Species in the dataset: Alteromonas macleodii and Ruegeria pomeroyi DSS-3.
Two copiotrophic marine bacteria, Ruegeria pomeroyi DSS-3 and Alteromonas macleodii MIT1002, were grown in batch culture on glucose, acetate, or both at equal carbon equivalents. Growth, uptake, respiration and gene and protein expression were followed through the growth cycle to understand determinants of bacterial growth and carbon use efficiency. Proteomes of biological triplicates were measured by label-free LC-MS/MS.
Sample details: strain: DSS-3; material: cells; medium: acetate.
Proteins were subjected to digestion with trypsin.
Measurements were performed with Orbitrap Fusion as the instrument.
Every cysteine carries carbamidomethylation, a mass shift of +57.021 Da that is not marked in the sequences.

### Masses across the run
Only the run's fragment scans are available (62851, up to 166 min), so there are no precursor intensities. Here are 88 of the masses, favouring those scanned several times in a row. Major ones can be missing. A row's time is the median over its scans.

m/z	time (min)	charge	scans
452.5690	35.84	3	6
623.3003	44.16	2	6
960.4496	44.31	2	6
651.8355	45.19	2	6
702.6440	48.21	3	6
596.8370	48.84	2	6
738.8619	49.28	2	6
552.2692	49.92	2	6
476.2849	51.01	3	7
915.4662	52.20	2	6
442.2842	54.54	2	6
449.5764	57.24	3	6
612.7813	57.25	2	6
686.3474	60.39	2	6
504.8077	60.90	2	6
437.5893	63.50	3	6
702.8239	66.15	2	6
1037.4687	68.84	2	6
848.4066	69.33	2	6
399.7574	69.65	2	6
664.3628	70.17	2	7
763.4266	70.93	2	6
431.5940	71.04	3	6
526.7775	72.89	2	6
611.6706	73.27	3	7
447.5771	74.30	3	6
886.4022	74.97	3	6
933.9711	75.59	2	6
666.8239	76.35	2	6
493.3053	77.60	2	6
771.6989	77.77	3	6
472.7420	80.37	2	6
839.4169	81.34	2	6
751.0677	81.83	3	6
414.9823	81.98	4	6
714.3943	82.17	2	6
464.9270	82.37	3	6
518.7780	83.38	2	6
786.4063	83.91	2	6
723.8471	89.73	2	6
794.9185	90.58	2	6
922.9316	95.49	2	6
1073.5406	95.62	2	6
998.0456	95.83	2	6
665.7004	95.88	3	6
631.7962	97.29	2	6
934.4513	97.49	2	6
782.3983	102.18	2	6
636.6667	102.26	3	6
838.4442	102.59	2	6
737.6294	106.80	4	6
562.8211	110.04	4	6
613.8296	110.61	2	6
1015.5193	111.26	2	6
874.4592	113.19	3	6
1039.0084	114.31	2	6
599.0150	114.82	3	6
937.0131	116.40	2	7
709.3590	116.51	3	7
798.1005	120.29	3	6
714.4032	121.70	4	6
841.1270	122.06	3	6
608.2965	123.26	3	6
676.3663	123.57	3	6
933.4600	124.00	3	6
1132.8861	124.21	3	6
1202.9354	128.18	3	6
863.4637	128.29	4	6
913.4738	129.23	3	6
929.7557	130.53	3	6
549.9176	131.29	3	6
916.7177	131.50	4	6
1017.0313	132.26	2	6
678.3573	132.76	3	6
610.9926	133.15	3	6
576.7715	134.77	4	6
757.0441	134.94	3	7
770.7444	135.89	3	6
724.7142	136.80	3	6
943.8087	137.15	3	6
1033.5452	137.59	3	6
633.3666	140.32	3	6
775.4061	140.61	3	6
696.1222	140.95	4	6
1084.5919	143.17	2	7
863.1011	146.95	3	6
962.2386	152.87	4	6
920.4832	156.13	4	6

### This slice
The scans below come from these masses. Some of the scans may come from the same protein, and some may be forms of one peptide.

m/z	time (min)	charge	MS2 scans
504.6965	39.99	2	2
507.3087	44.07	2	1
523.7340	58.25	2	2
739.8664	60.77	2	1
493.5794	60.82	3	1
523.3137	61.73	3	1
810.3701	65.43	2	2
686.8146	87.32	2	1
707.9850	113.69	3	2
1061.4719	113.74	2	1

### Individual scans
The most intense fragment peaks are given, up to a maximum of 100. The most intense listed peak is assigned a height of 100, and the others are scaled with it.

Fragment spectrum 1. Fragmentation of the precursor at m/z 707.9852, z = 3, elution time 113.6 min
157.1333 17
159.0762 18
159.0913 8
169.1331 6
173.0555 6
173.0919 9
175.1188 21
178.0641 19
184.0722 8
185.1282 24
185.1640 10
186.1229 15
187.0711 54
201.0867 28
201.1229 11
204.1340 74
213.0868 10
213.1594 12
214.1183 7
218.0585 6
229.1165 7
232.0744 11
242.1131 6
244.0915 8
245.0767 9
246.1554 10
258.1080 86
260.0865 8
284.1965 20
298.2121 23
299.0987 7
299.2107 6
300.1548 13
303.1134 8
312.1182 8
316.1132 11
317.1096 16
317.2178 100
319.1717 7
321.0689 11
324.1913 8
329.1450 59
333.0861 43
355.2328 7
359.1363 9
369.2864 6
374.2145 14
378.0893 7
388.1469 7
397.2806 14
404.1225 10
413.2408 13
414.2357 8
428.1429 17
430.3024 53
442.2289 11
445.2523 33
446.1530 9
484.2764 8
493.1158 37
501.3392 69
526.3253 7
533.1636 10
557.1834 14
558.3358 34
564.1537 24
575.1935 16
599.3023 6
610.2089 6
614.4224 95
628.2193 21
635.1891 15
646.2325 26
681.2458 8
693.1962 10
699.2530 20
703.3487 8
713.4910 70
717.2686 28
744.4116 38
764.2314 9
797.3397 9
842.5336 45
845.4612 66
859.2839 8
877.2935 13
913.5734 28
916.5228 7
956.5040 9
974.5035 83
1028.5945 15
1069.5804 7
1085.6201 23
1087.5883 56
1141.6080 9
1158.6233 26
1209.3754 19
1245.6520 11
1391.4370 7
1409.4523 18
Assigned peaks: 204.13 y2+ +GK | 317.22 y3+ +L | 430.30 y4+ +I | 501.34 y5+ +A | 614.42 y6+ +L | 713.49 y7+ +V | 842.53 y8+ +E | 913.57 y9+ +A | 1028.59 y10+ +D | 1085.62 y11+ +G | 1245.65 y12+ +C | 703.35 y13++ +C | 317.11 b4+ | 446.15 b5+ +E | 575.19 b6+ +E | 646.23 b7+ +A | 717.27 b8+ +A | 877.29 b9+ +C | 1209.38 b12+ +CGD | 1409.45 b14+ +AE | 186.12 y2-H2O+ | 184.07 b3-H2O+ | 299.10 b4-H2O+ | 428.14 b5-H2O+ | 557.18 b6-H2O+ | 628.22 b7-H2O+ | 699.25 b8-H2O+ | 859.28 b9-H2O+ | 1391.44 b14-H2O+ | 244.09 GDA internal | 260.09 SGD internal | 284.20 VLA internal | 298.21 LAI internal | 300.15 AEV internal | 303.11 AAC internal | 316.11 DAE internal | 333.09 CGD internal | 355.23 AILG internal | 378.09 CCG internal | 397.28 VLAI internal | 404.12 CGDA internal | 413.24 AEVL internal | 493.12 CCGD internal
Candidate: GSGDEEAACCGDAEVLAILGK 0.99
Likely interfering peptide: DAAALETWIAQAR, charge 2, m/z 708.37; its peaks: 175.12 y1+ | 187.07 b2+ | 246.16 y2+ | 258.11 b3+ | 329.15 b4+ | 374.21 y3+ | 442.23 b5+ | 445.25 y4+ | 558.34 y5+ | 744.41 y6+ | 845.46 y7+ | 974.50 y8+ | 1087.59 y9+ | 1158.62 y10+

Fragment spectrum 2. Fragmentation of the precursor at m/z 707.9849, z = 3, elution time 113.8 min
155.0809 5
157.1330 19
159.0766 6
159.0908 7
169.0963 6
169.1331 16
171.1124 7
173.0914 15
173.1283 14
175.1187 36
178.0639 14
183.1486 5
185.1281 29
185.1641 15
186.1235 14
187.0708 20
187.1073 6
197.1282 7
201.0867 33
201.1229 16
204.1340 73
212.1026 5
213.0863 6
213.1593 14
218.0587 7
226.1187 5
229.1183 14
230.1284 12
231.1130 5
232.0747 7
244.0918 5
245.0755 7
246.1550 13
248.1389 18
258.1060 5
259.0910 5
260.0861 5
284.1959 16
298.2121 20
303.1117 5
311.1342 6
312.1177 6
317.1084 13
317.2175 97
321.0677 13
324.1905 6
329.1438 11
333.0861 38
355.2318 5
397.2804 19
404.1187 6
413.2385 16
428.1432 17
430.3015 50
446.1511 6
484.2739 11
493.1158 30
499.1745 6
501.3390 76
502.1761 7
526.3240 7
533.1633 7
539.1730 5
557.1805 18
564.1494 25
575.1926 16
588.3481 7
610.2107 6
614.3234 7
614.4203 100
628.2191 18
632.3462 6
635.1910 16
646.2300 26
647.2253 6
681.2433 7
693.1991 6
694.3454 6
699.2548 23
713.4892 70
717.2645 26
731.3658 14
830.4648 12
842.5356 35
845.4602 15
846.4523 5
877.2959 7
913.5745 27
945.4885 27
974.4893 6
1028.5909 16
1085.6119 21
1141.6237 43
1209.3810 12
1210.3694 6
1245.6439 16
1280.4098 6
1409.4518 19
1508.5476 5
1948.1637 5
Same precursor as scan 1 and at about the same time. Recurring here: that scan's y5+, y6+, y7+, y8+, y9+, y10+, y11+ and y12+.
Assigned peaks: 204.13 y2+ +GK | 317.22 y3+ +L | 430.30 y4+ +I | 501.34 y5+ +A | 614.42 y6+ +L | 713.49 y7+ +V | 842.54 y8+ +E | 913.57 y9+ +A | 1028.59 y10+ +D | 1085.61 y11+ +G | 1245.64 y12+ +C | 317.11 b4+ | 446.15 b5+ +E | 575.19 b6+ +E | 646.23 b7+ +A | 717.26 b8+ +A | 877.30 b9+ +C | 1209.38 b12+ +CGD | 1280.41 b13+ +A | 1409.45 b14+ +E | 186.12 y2-H2O+ | 187.11 y2-NH3+ | 614.32 y12-H2O++ | 694.35 y13-H2O++ | 428.14 b5-H2O+ | 557.18 b6-H2O+ | 628.22 b7-H2O+ | 699.25 b8-H2O+ | 157.13 LA-CO internal | 159.08 DA-CO internal | 171.11 LG internal | 173.09 EA-CO internal | 185.13 LA internal | 185.16 VL-CO internal | 187.07 DA internal | 201.09 EA internal | 201.12 EV-CO internal | 213.16 VL internal | 218.06 CG internal | 229.12 EV internal | 232.07 AC internal | 244.09 GDA internal | 245.08 DE internal | 259.09 EE internal | 260.09 SGD internal | 284.20 VLA internal | 298.21 LAI internal | 303.11 AAC internal | 321.07 CC internal | 333.09 CGD internal | 355.23 AILG internal | 397.28 VLAI internal | 413.24 AEVL internal | 493.12 CCGD internal
Candidate: GSGDEEAACCGDAEVLAILGK 0.99

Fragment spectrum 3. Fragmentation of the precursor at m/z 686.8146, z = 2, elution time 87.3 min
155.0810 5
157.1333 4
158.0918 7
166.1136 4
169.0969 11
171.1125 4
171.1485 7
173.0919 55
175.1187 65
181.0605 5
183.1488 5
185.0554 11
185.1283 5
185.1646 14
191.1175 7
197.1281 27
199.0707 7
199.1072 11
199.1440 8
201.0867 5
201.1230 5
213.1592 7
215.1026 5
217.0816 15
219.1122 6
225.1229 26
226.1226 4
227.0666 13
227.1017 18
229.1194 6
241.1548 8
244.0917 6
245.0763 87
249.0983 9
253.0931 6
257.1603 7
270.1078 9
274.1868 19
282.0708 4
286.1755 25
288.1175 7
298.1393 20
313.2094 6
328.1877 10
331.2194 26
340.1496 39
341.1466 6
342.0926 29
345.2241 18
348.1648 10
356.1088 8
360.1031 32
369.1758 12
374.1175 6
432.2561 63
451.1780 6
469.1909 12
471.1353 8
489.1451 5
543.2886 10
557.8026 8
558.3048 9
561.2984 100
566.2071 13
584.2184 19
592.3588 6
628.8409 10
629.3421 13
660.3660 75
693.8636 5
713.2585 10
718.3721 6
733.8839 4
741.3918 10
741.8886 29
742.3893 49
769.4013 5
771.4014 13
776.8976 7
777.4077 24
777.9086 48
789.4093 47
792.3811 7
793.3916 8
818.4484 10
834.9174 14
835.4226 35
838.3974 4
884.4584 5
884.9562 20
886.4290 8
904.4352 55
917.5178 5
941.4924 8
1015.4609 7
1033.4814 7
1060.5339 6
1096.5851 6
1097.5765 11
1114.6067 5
Assigned peaks: 175.12 y1+ +R | 274.19 y2+ +V | 345.22 y3+ +A | 432.26 y4+ +S | 561.30 y5+ +E | 660.37 y6+ +V | 789.41 y7+ +E | 904.44 y8+ +D | 1033.48 y9+ +E | 225.12 b2+ +[Gln->pyro-Glu]-QL | 340.15 b3+ +D | 469.19 b4+ +E | 584.22 b5+ +D | 713.26 b6+ +E | 158.09 y1-NH3+ | 257.16 y2-NH3+ | 543.29 y5-H2O+ | 771.40 y7-H2O+ | 886.43 y8-H2O+ | 1015.46 y9-H2O+ | 451.18 b4-H2O+ | 566.21 b5-H2O+ | 197.13 a2+ | 171.11 AV internal | 199.07 ES-H2O internal | 201.12 LD-CO internal | 217.08 ES internal | 227.07 DE-H2O internal | 229.12 LD internal | 245.08 DE internal | 270.11 ESA-H2O internal | 288.12 ESA internal | 342.09 DED-H2O internal | 356.11 EDE-H2O internal | 360.10 DED internal | 374.12 EDE internal | 489.15 DEDE internal
Candidate: [Gln->pyro-Glu]-QLDEDEVESAVR 0.99

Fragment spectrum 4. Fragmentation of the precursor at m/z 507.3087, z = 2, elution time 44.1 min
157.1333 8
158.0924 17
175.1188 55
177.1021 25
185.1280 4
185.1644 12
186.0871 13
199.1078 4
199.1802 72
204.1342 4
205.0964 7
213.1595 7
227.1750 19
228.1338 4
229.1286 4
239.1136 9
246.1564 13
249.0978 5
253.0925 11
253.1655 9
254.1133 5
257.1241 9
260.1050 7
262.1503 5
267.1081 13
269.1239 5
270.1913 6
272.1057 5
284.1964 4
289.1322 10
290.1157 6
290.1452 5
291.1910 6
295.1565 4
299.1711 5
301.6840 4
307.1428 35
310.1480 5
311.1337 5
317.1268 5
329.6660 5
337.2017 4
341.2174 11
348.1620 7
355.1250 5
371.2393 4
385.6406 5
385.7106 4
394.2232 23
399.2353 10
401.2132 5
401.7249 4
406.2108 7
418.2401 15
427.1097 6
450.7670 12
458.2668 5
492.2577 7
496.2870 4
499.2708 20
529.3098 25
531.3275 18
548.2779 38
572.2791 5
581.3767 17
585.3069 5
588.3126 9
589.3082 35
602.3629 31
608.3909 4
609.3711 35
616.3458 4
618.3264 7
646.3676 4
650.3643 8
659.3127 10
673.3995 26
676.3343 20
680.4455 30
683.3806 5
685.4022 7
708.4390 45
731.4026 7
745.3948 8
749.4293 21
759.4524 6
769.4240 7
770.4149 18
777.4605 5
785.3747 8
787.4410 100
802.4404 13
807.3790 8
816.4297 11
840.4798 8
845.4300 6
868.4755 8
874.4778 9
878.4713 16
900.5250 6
Assigned peaks: 175.12 y1+ +R | 290.15 y2+ +D | 418.24 y3+ +K | 531.33 y4+ +I | 602.36 y5+ +A | 301.68 y5++ | 673.40 y6+ +A | 337.20 y6++ | 787.44 y7+ +N | 394.22 y7++ | 900.53 y8+ +I | 450.77 y8++ | 227.18 b2+ +LI | 341.22 b3+ +N | 158.09 y1-NH3+ | 401.21 y3-NH3+ | 769.42 y7-H2O+ | 770.41 y7-NH3+ | 385.71 y7-NH3++ | 199.18 a2+ | 257.12 NAA internal | 299.17 INA internal
Candidate: LINAAIKDR 0.99
Likely interfering peptide: LREPIVCK, charge 2, m/z 507.79; its peaks: 270.19 b2+ | 307.14 y2+ | 399.24 b3+ | 406.21 y3+ | 496.29 b4+ | 609.37 b5+ | 616.35 y5+ | 708.44 b6+ | 745.39 y6+ | 868.48 b7+

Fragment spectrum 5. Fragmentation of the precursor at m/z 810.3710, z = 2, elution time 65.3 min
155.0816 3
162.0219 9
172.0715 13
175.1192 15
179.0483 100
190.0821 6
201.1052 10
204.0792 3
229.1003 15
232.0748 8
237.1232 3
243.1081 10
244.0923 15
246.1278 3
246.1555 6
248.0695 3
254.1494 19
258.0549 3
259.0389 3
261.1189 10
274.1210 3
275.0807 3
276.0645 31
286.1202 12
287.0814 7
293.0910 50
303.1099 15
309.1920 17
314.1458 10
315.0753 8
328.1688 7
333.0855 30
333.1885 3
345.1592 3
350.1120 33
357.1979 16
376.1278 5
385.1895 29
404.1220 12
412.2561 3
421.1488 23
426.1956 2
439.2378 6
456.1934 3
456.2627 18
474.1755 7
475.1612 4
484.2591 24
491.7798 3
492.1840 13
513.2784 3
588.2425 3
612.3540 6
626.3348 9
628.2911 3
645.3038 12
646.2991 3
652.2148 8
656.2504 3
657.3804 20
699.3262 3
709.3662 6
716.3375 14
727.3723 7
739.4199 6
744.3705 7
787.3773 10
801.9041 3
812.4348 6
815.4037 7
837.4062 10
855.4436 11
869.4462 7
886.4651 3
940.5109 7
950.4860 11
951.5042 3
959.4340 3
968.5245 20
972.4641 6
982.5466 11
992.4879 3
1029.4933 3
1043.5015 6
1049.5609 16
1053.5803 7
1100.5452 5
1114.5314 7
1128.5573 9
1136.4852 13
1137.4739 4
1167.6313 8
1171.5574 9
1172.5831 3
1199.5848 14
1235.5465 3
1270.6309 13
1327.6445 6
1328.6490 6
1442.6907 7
Assigned peaks: 179.05 y1+ +C | 293.09 y2+ +N | 350.11 y3+ +G | 421.15 y4+ +A | 492.18 y5+ +A | 652.21 y6+ +C | 1136.49 y10+ | 1235.55 y11+ +V | 254.15 b3+ +VGP | 385.19 b4+ +M | 484.26 b5+ +V | 612.35 b6+ +K | 727.37 b7+ +D | 855.44 b8+ +Q | 968.52 b9+ +L | 1128.56 b10+ +C | 1199.58 b11+ +A | 1270.63 b12+ +A | 1327.64 b13+ +G | 275.08 y2-H2O+ | 276.06 y2-NH3+ | 333.09 y3-NH3+ | 404.12 y4-NH3+ | 475.16 y5-NH3+ | 709.37 b7-H2O+ | 951.50 b9-NH3+ | 456.26 a5+ | 155.08 GP internal | 172.07 GN internal | 201.11 PM-CO internal | 204.08 CA-CO internal | 229.10 PM internal | 232.07 CA internal | 243.11 AGN internal | 244.09 DQ internal | 246.13 LC-CO internal | 274.12 LC internal | 286.12 GPM internal | 303.11 CAA internal | 314.15 AAGN internal | 328.17 PMV internal | 345.16 LCA internal | 1328.65 b13+ isotope
Candidate: VGPMVKDQLCAAGNC 0.99

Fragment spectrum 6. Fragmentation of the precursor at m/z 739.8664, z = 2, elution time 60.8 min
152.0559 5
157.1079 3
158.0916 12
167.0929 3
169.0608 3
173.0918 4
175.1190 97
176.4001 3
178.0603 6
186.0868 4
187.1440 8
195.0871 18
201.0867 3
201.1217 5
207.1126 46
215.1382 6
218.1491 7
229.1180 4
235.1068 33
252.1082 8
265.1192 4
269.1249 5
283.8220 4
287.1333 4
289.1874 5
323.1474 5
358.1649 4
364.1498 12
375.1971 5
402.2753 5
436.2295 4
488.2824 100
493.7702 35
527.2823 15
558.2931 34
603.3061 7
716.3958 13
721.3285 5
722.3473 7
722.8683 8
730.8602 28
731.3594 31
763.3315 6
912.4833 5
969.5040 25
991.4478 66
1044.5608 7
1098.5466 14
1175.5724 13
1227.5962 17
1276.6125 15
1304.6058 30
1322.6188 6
Assigned peaks: 175.12 y1+ +R | 375.20 y3+ +AE | 488.28 y4+ +L | 603.31 y5+ +D | 716.40 y6+ +L | 493.77 y9++ +GGR | 558.29 y10++ +E | 235.11 b2+ +AY | 364.15 b3+ +E | 763.33 b7+ | 991.45 b9+ +LD | 1175.57 b11+ +LA | 1304.61 b12+ +E | 157.11 y1-H2O+ | 158.09 y1-NH3+ | 287.13 y2-NH3+ | 358.16 y3-NH3+ | 912.48 y8-NH3+ | 969.50 y9-NH3+ | 1098.55 y10-NH3+ | 1227.60 y11-NH3+ | 207.11 a2+ | 1276.61 a12+ | 730.86 prec-H2O++ | 731.36 prec-NH3++ | 173.09 AE-CO internal | 201.09 AE internal | 201.12 LD-CO internal | 229.12 LD internal
Candidate: AYEEGGRLDLAER 0.99
Likely interfering peptide: GHGALTDQGQLLAAK, charge 2, m/z 740.40; its peaks: 195.09 b2+ | 218.15 y2+ | 252.11 b3+ | 289.19 y3+ | 323.15 b4+ | 436.23 b5+ | 1044.56 y10+

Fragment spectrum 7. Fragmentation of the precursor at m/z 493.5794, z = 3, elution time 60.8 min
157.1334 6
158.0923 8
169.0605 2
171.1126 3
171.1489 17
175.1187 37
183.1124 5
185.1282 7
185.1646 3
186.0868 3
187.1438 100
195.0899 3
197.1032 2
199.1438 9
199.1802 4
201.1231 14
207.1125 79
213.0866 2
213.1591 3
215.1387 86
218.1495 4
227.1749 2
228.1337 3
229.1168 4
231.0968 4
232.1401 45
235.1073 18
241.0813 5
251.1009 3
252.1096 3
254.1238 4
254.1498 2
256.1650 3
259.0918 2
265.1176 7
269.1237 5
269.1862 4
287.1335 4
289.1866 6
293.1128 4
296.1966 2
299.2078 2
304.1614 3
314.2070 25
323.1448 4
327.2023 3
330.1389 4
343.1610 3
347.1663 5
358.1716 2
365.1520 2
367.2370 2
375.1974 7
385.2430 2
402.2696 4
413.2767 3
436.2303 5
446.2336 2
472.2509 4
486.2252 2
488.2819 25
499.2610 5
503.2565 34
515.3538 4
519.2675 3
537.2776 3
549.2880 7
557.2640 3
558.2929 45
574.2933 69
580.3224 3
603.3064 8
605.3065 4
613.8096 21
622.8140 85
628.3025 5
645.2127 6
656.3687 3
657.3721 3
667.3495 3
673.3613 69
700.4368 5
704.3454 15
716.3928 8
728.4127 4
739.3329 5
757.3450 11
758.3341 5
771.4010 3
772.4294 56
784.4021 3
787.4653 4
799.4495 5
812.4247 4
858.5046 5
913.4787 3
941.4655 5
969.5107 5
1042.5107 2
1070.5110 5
Same neutral mass as scan 6, at another charge and at about the same time. Recurring here: that scan's b2+, y1+, y3+, y4+, y5+, y6+ and y10++.
Assigned peaks: 175.12 y1+ +R | 304.16 y2+ +E | 375.20 y3+ +A | 488.28 y4+ +L | 603.31 y5+ +D | 716.39 y6+ +L | 558.29 y10++ | 622.81 y11++ +E | 704.35 y12++ +Y | 235.11 b2+ +AY | 158.09 y1-NH3+ | 287.13 y2-NH3+ | 358.17 y3-NH3+ | 969.51 y9-NH3+ | 549.29 y10-H2O++ | 613.81 y11-H2O++ | 207.11 a2+
Candidate: AYEEGGRLDLAER 0.99
Likely interfering peptide: TLVVAGVDGR, charge 2, m/z 493.78; its peaks: 215.14 b2+ | 232.14 y2+ | 314.21 b3+ | 347.17 y3+ | 413.28 b4+ | 446.23 y4+ | 503.26 y5+ | 574.29 y6+ | 673.36 y7+ | 772.43 y8+

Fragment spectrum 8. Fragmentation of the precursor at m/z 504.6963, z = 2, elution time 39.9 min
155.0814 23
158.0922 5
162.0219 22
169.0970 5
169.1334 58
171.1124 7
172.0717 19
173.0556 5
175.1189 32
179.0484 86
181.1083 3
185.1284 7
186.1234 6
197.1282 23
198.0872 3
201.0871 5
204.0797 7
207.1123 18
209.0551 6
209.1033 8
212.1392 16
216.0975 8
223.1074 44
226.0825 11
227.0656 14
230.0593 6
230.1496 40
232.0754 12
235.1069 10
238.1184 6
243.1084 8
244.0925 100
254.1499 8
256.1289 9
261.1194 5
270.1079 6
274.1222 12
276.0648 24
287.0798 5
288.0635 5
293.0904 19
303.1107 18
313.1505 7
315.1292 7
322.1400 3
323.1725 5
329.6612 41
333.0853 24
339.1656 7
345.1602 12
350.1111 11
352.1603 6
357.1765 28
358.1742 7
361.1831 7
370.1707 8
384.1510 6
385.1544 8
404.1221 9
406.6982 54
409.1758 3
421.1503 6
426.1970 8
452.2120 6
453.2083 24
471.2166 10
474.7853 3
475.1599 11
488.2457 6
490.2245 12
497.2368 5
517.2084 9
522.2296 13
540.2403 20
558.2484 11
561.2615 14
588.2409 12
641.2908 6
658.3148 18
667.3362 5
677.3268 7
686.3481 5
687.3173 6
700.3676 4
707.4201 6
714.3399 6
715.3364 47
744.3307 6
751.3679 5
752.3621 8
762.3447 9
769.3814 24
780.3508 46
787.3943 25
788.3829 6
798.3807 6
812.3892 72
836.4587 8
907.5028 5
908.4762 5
Compared with scan 5, this peptide measures about 611.35 Da lighter. The peaks in common include scan 5's y1+, y2+, y3+ and y4+. Moved by the same mass: that scan's b8+ to 244.09 (b2+ here), b9+ to 357.18 (b3+ here), b10+ to 517.21 (b4+ here), b11+ to 588.24 (b5+ here).
Assigned peaks: 179.05 y1+ +C | 293.09 y2+ +N | 350.11 y3+ +G | 421.15 y4+ +A | 244.09 b2+ +DQ | 357.18 b3+ +L | 517.21 b4+ +C | 588.24 b5+ +A | 276.06 y2-NH3+ | 333.09 y3-NH3+ | 404.12 y4-NH3+ | 475.16 y5-NH3+ | 226.08 b2-H2O+ | 227.07 b2-NH3+ | 339.17 b3-H2O+ | 216.10 a2+ | 243.11 AGN internal | 303.11 CAA internal | 345.16 LCA internal
Candidate: DQLCAAGNC 0.99

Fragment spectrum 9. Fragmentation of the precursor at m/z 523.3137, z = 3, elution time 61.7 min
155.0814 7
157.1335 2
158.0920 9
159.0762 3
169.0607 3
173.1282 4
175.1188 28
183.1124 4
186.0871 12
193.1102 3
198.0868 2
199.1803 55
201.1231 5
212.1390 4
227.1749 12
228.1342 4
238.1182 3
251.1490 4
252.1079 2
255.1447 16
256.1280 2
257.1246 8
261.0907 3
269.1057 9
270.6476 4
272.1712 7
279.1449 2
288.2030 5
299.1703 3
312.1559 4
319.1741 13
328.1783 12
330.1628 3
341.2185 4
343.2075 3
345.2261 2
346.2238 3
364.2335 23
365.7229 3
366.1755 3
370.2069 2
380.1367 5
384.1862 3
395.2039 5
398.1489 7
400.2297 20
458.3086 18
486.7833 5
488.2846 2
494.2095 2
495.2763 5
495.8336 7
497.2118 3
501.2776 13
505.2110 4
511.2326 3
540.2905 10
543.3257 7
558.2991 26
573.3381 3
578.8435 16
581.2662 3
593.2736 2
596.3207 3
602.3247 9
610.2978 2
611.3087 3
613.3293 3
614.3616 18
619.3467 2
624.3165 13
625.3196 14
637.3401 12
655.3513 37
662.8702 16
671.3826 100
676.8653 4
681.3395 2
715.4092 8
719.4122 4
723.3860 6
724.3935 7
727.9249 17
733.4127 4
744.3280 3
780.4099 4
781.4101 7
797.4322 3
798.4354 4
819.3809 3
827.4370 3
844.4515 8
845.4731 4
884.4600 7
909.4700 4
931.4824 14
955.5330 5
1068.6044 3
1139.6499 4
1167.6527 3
Compared with scan 4, this peptide measures about 554.32 Da heavier. Shared peaks include scan 4's b2+, b3+ and y1+. Moved by the same mass, divided by the ion's charge: that scan's y5++ to 578.84 (y10++ here), y6++ to 614.36 (y11++ here), y7++ to 671.38 (y12++ here), y8++ to 727.92 (y13++ here).
Assigned peaks: 175.12 y1+ +R | 345.23 y3+ +AV | 458.31 y4+ +I | 573.34 y5+ +D | 486.78 y8++ +KDR | 543.33 y9++ +I | 578.84 y10++ +A | 614.36 y11++ +A | 671.38 y12++ +N | 727.92 y13++ +I | 227.17 b2+ +LI | 341.22 b3+ +N | 158.09 y1-NH3+ | 827.44 y7-NH3+ | 955.53 y8-NH3+ | 1139.65 y10-NH3+ | 662.87 y12-NH3++ | 719.41 y13-NH3++ | 199.18 a2+ | 186.09 NA internal | 228.13 IN internal | 257.12 NAA internal | 299.17 INA internal | 370.21 INAA internal | 400.23 KDR internal
Candidate: LINAAIKDRDIAVR 0.99
Likely interfering peptide: ISEINAEIR, charge 2, m/z 522.79; its peaks: 201.12 b2+ | 288.20 y2+ | 488.28 y4+ | 602.32 y5+ | 715.41 y6+ | 844.45 y7+ | 931.48 y8+

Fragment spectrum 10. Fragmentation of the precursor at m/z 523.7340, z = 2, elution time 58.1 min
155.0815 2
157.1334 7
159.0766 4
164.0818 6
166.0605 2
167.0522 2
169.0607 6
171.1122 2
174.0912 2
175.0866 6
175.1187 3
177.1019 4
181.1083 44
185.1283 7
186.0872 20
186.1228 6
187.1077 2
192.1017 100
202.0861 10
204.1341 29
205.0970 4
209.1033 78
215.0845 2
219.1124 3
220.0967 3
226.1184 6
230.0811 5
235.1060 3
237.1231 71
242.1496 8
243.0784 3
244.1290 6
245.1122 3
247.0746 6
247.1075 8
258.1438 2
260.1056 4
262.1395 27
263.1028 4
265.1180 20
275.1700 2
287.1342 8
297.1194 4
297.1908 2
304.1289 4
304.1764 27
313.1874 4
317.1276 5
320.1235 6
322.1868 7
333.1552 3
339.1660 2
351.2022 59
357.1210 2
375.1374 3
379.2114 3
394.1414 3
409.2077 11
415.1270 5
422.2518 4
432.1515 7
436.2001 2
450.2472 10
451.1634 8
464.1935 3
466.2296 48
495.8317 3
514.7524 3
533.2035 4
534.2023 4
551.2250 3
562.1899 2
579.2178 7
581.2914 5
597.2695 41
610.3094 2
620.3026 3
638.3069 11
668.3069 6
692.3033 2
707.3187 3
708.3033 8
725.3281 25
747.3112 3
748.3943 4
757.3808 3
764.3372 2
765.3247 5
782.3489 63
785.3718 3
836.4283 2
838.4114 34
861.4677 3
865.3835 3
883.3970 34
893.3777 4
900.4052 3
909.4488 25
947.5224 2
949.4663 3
Assigned peaks: 204.13 y2+ +GK | 351.20 y3+ +F | 466.23 y4+ +D | 597.27 y5+ +M | 725.33 y6+ +Q | 782.35 y7+ +G | 883.40 y8+ +T | 265.12 b2+ +YT | 186.12 y2-H2O+ | 187.11 y2-NH3+ | 707.32 y6-H2O+ | 708.30 y6-NH3+ | 764.34 y7-H2O+ | 765.32 y7-NH3+ | 865.38 y8-H2O+ | 247.11 b2-H2O+ | 304.13 b3-H2O+ | 237.12 a2+ | 287.13 TGQ internal | 317.13 GQM internal | 320.12 DFG internal | 394.14 MDF internal | 432.15 GQMD internal | 451.16 MDFG internal
Candidate: YTGQMDFGK 0.99
Likely interfering peptide: HALGAMGFDK, charge 2, m/z 523.76; its peaks: 209.10 b2+ | 262.14 y2+ | 322.19 b3+ | 379.21 b4+ | 409.21 y3+ | 450.25 b5+ | 638.31 b7+ | 668.31 y6+ | 785.37 b8+ | 838.41 y8+ | 900.41 b9+ | 909.45 y9+

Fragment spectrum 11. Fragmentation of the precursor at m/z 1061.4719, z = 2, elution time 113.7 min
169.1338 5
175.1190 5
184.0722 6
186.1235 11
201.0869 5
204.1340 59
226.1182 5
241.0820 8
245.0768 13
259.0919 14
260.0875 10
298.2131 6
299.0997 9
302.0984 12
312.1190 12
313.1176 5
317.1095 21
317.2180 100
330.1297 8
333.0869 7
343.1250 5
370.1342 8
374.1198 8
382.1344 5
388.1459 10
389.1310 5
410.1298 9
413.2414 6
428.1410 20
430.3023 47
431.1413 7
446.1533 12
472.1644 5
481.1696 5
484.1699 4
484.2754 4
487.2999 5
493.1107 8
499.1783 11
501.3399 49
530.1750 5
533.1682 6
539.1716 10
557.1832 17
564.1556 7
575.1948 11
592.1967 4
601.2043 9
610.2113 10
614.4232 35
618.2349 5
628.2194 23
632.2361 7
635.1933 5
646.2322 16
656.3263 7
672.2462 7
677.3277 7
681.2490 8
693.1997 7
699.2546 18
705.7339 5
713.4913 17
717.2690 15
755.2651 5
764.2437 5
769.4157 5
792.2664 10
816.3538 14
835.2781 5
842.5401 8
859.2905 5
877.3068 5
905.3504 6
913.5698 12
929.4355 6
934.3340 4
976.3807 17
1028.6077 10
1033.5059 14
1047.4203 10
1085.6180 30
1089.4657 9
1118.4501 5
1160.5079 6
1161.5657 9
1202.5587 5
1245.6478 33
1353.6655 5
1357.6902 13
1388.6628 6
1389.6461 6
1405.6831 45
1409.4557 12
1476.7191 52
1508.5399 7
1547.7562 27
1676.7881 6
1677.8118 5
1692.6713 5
Same neutral mass as scan 2, in a different charge state and at about the same time. The peaks in common include that scan's y5+, y6+, y7+, y8+, y9+, y10+, y11+ and y12+.
Assigned peaks: 204.13 y2+ +GK | 317.22 y3+ +L | 430.30 y4+ +I | 501.34 y5+ +A | 614.42 y6+ +L | 713.49 y7+ +V | 842.54 y8+ +E | 913.57 y9+ +A | 1028.61 y10+ +D | 1085.62 y11+ +G | 1245.65 y12+ +C | 1405.68 y13+ +C | 1476.72 y14+ +A | 1547.76 y15+ +A | 1676.79 y16+ +E | 317.11 b4+ | 446.15 b5+ +E | 575.19 b6+ +E | 646.23 b7+ +A | 717.27 b8+ +A | 877.31 b9+ +C | 1409.46 b14+ | 1508.54 b15+ +V | 186.12 y2-H2O+ | 1388.66 y13-NH3+ | 184.07 b3-H2O+ | 299.10 b4-H2O+ | 428.14 b5-H2O+ | 557.18 b6-H2O+ | 628.22 b7-H2O+ | 699.25 b8-H2O+ | 859.29 b9-H2O+ | 618.23 a7+ | 201.09 EA internal | 241.08 EE-H2O internal | 245.08 DE internal | 259.09 EE internal | 260.09 SGD internal | 298.21 LAI internal | 302.10 GDE internal | 312.12 EEA-H2O internal | 330.13 EEA internal | 333.09 CGD internal | 374.12 DEE internal | 389.13 SGDE internal | 413.24 AEVL internal | 431.14 GDEE internal
Candidate: GSGDEEAACCGDAEVLAILGK 0.99

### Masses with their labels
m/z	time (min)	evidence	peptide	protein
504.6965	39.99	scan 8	DQLCAAGNC	GatB/YqeY domain protein (Q5LTN5)
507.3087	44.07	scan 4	LINAAIKDR	GatB/YqeY domain protein (Q5LTN5)
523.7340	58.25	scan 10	YTGQMDFGK	GatB/YqeY domain protein (Q5LTN5)
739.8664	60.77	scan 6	AYEEGGRLDLAER	GatB/YqeY domain protein (Q5LTN5)
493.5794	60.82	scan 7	AYEEGGRLDLAER	GatB/YqeY domain protein (Q5LTN5)
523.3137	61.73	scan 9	LINAAIKDRDIAVR	GatB/YqeY domain protein (Q5LTN5)
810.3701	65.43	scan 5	VGPMVKDQLCAAGNC	GatB/YqeY domain protein (Q5LTN5)
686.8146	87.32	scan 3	[Gln->pyro-Glu]-QLDEDEVESAVR	GatB/YqeY domain protein (Q5LTN5)
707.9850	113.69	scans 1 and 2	GSGDEEAACCGDAEVLAILGK	GatB/YqeY domain protein (Q5LTN5)
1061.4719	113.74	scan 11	GSGDEEAACCGDAEVLAILGK	GatB/YqeY domain protein (Q5LTN5)

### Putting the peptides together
- Scans 1, 2, 3, 4, 5, 6, 7, 8, 9, 10 and 11: 8 peptides of GatB/YqeY domain protein (SPO1378, Q5LTN5). These scans cover residues 28-62, 73-85, 100-111 and 136-159 of its 159 residues.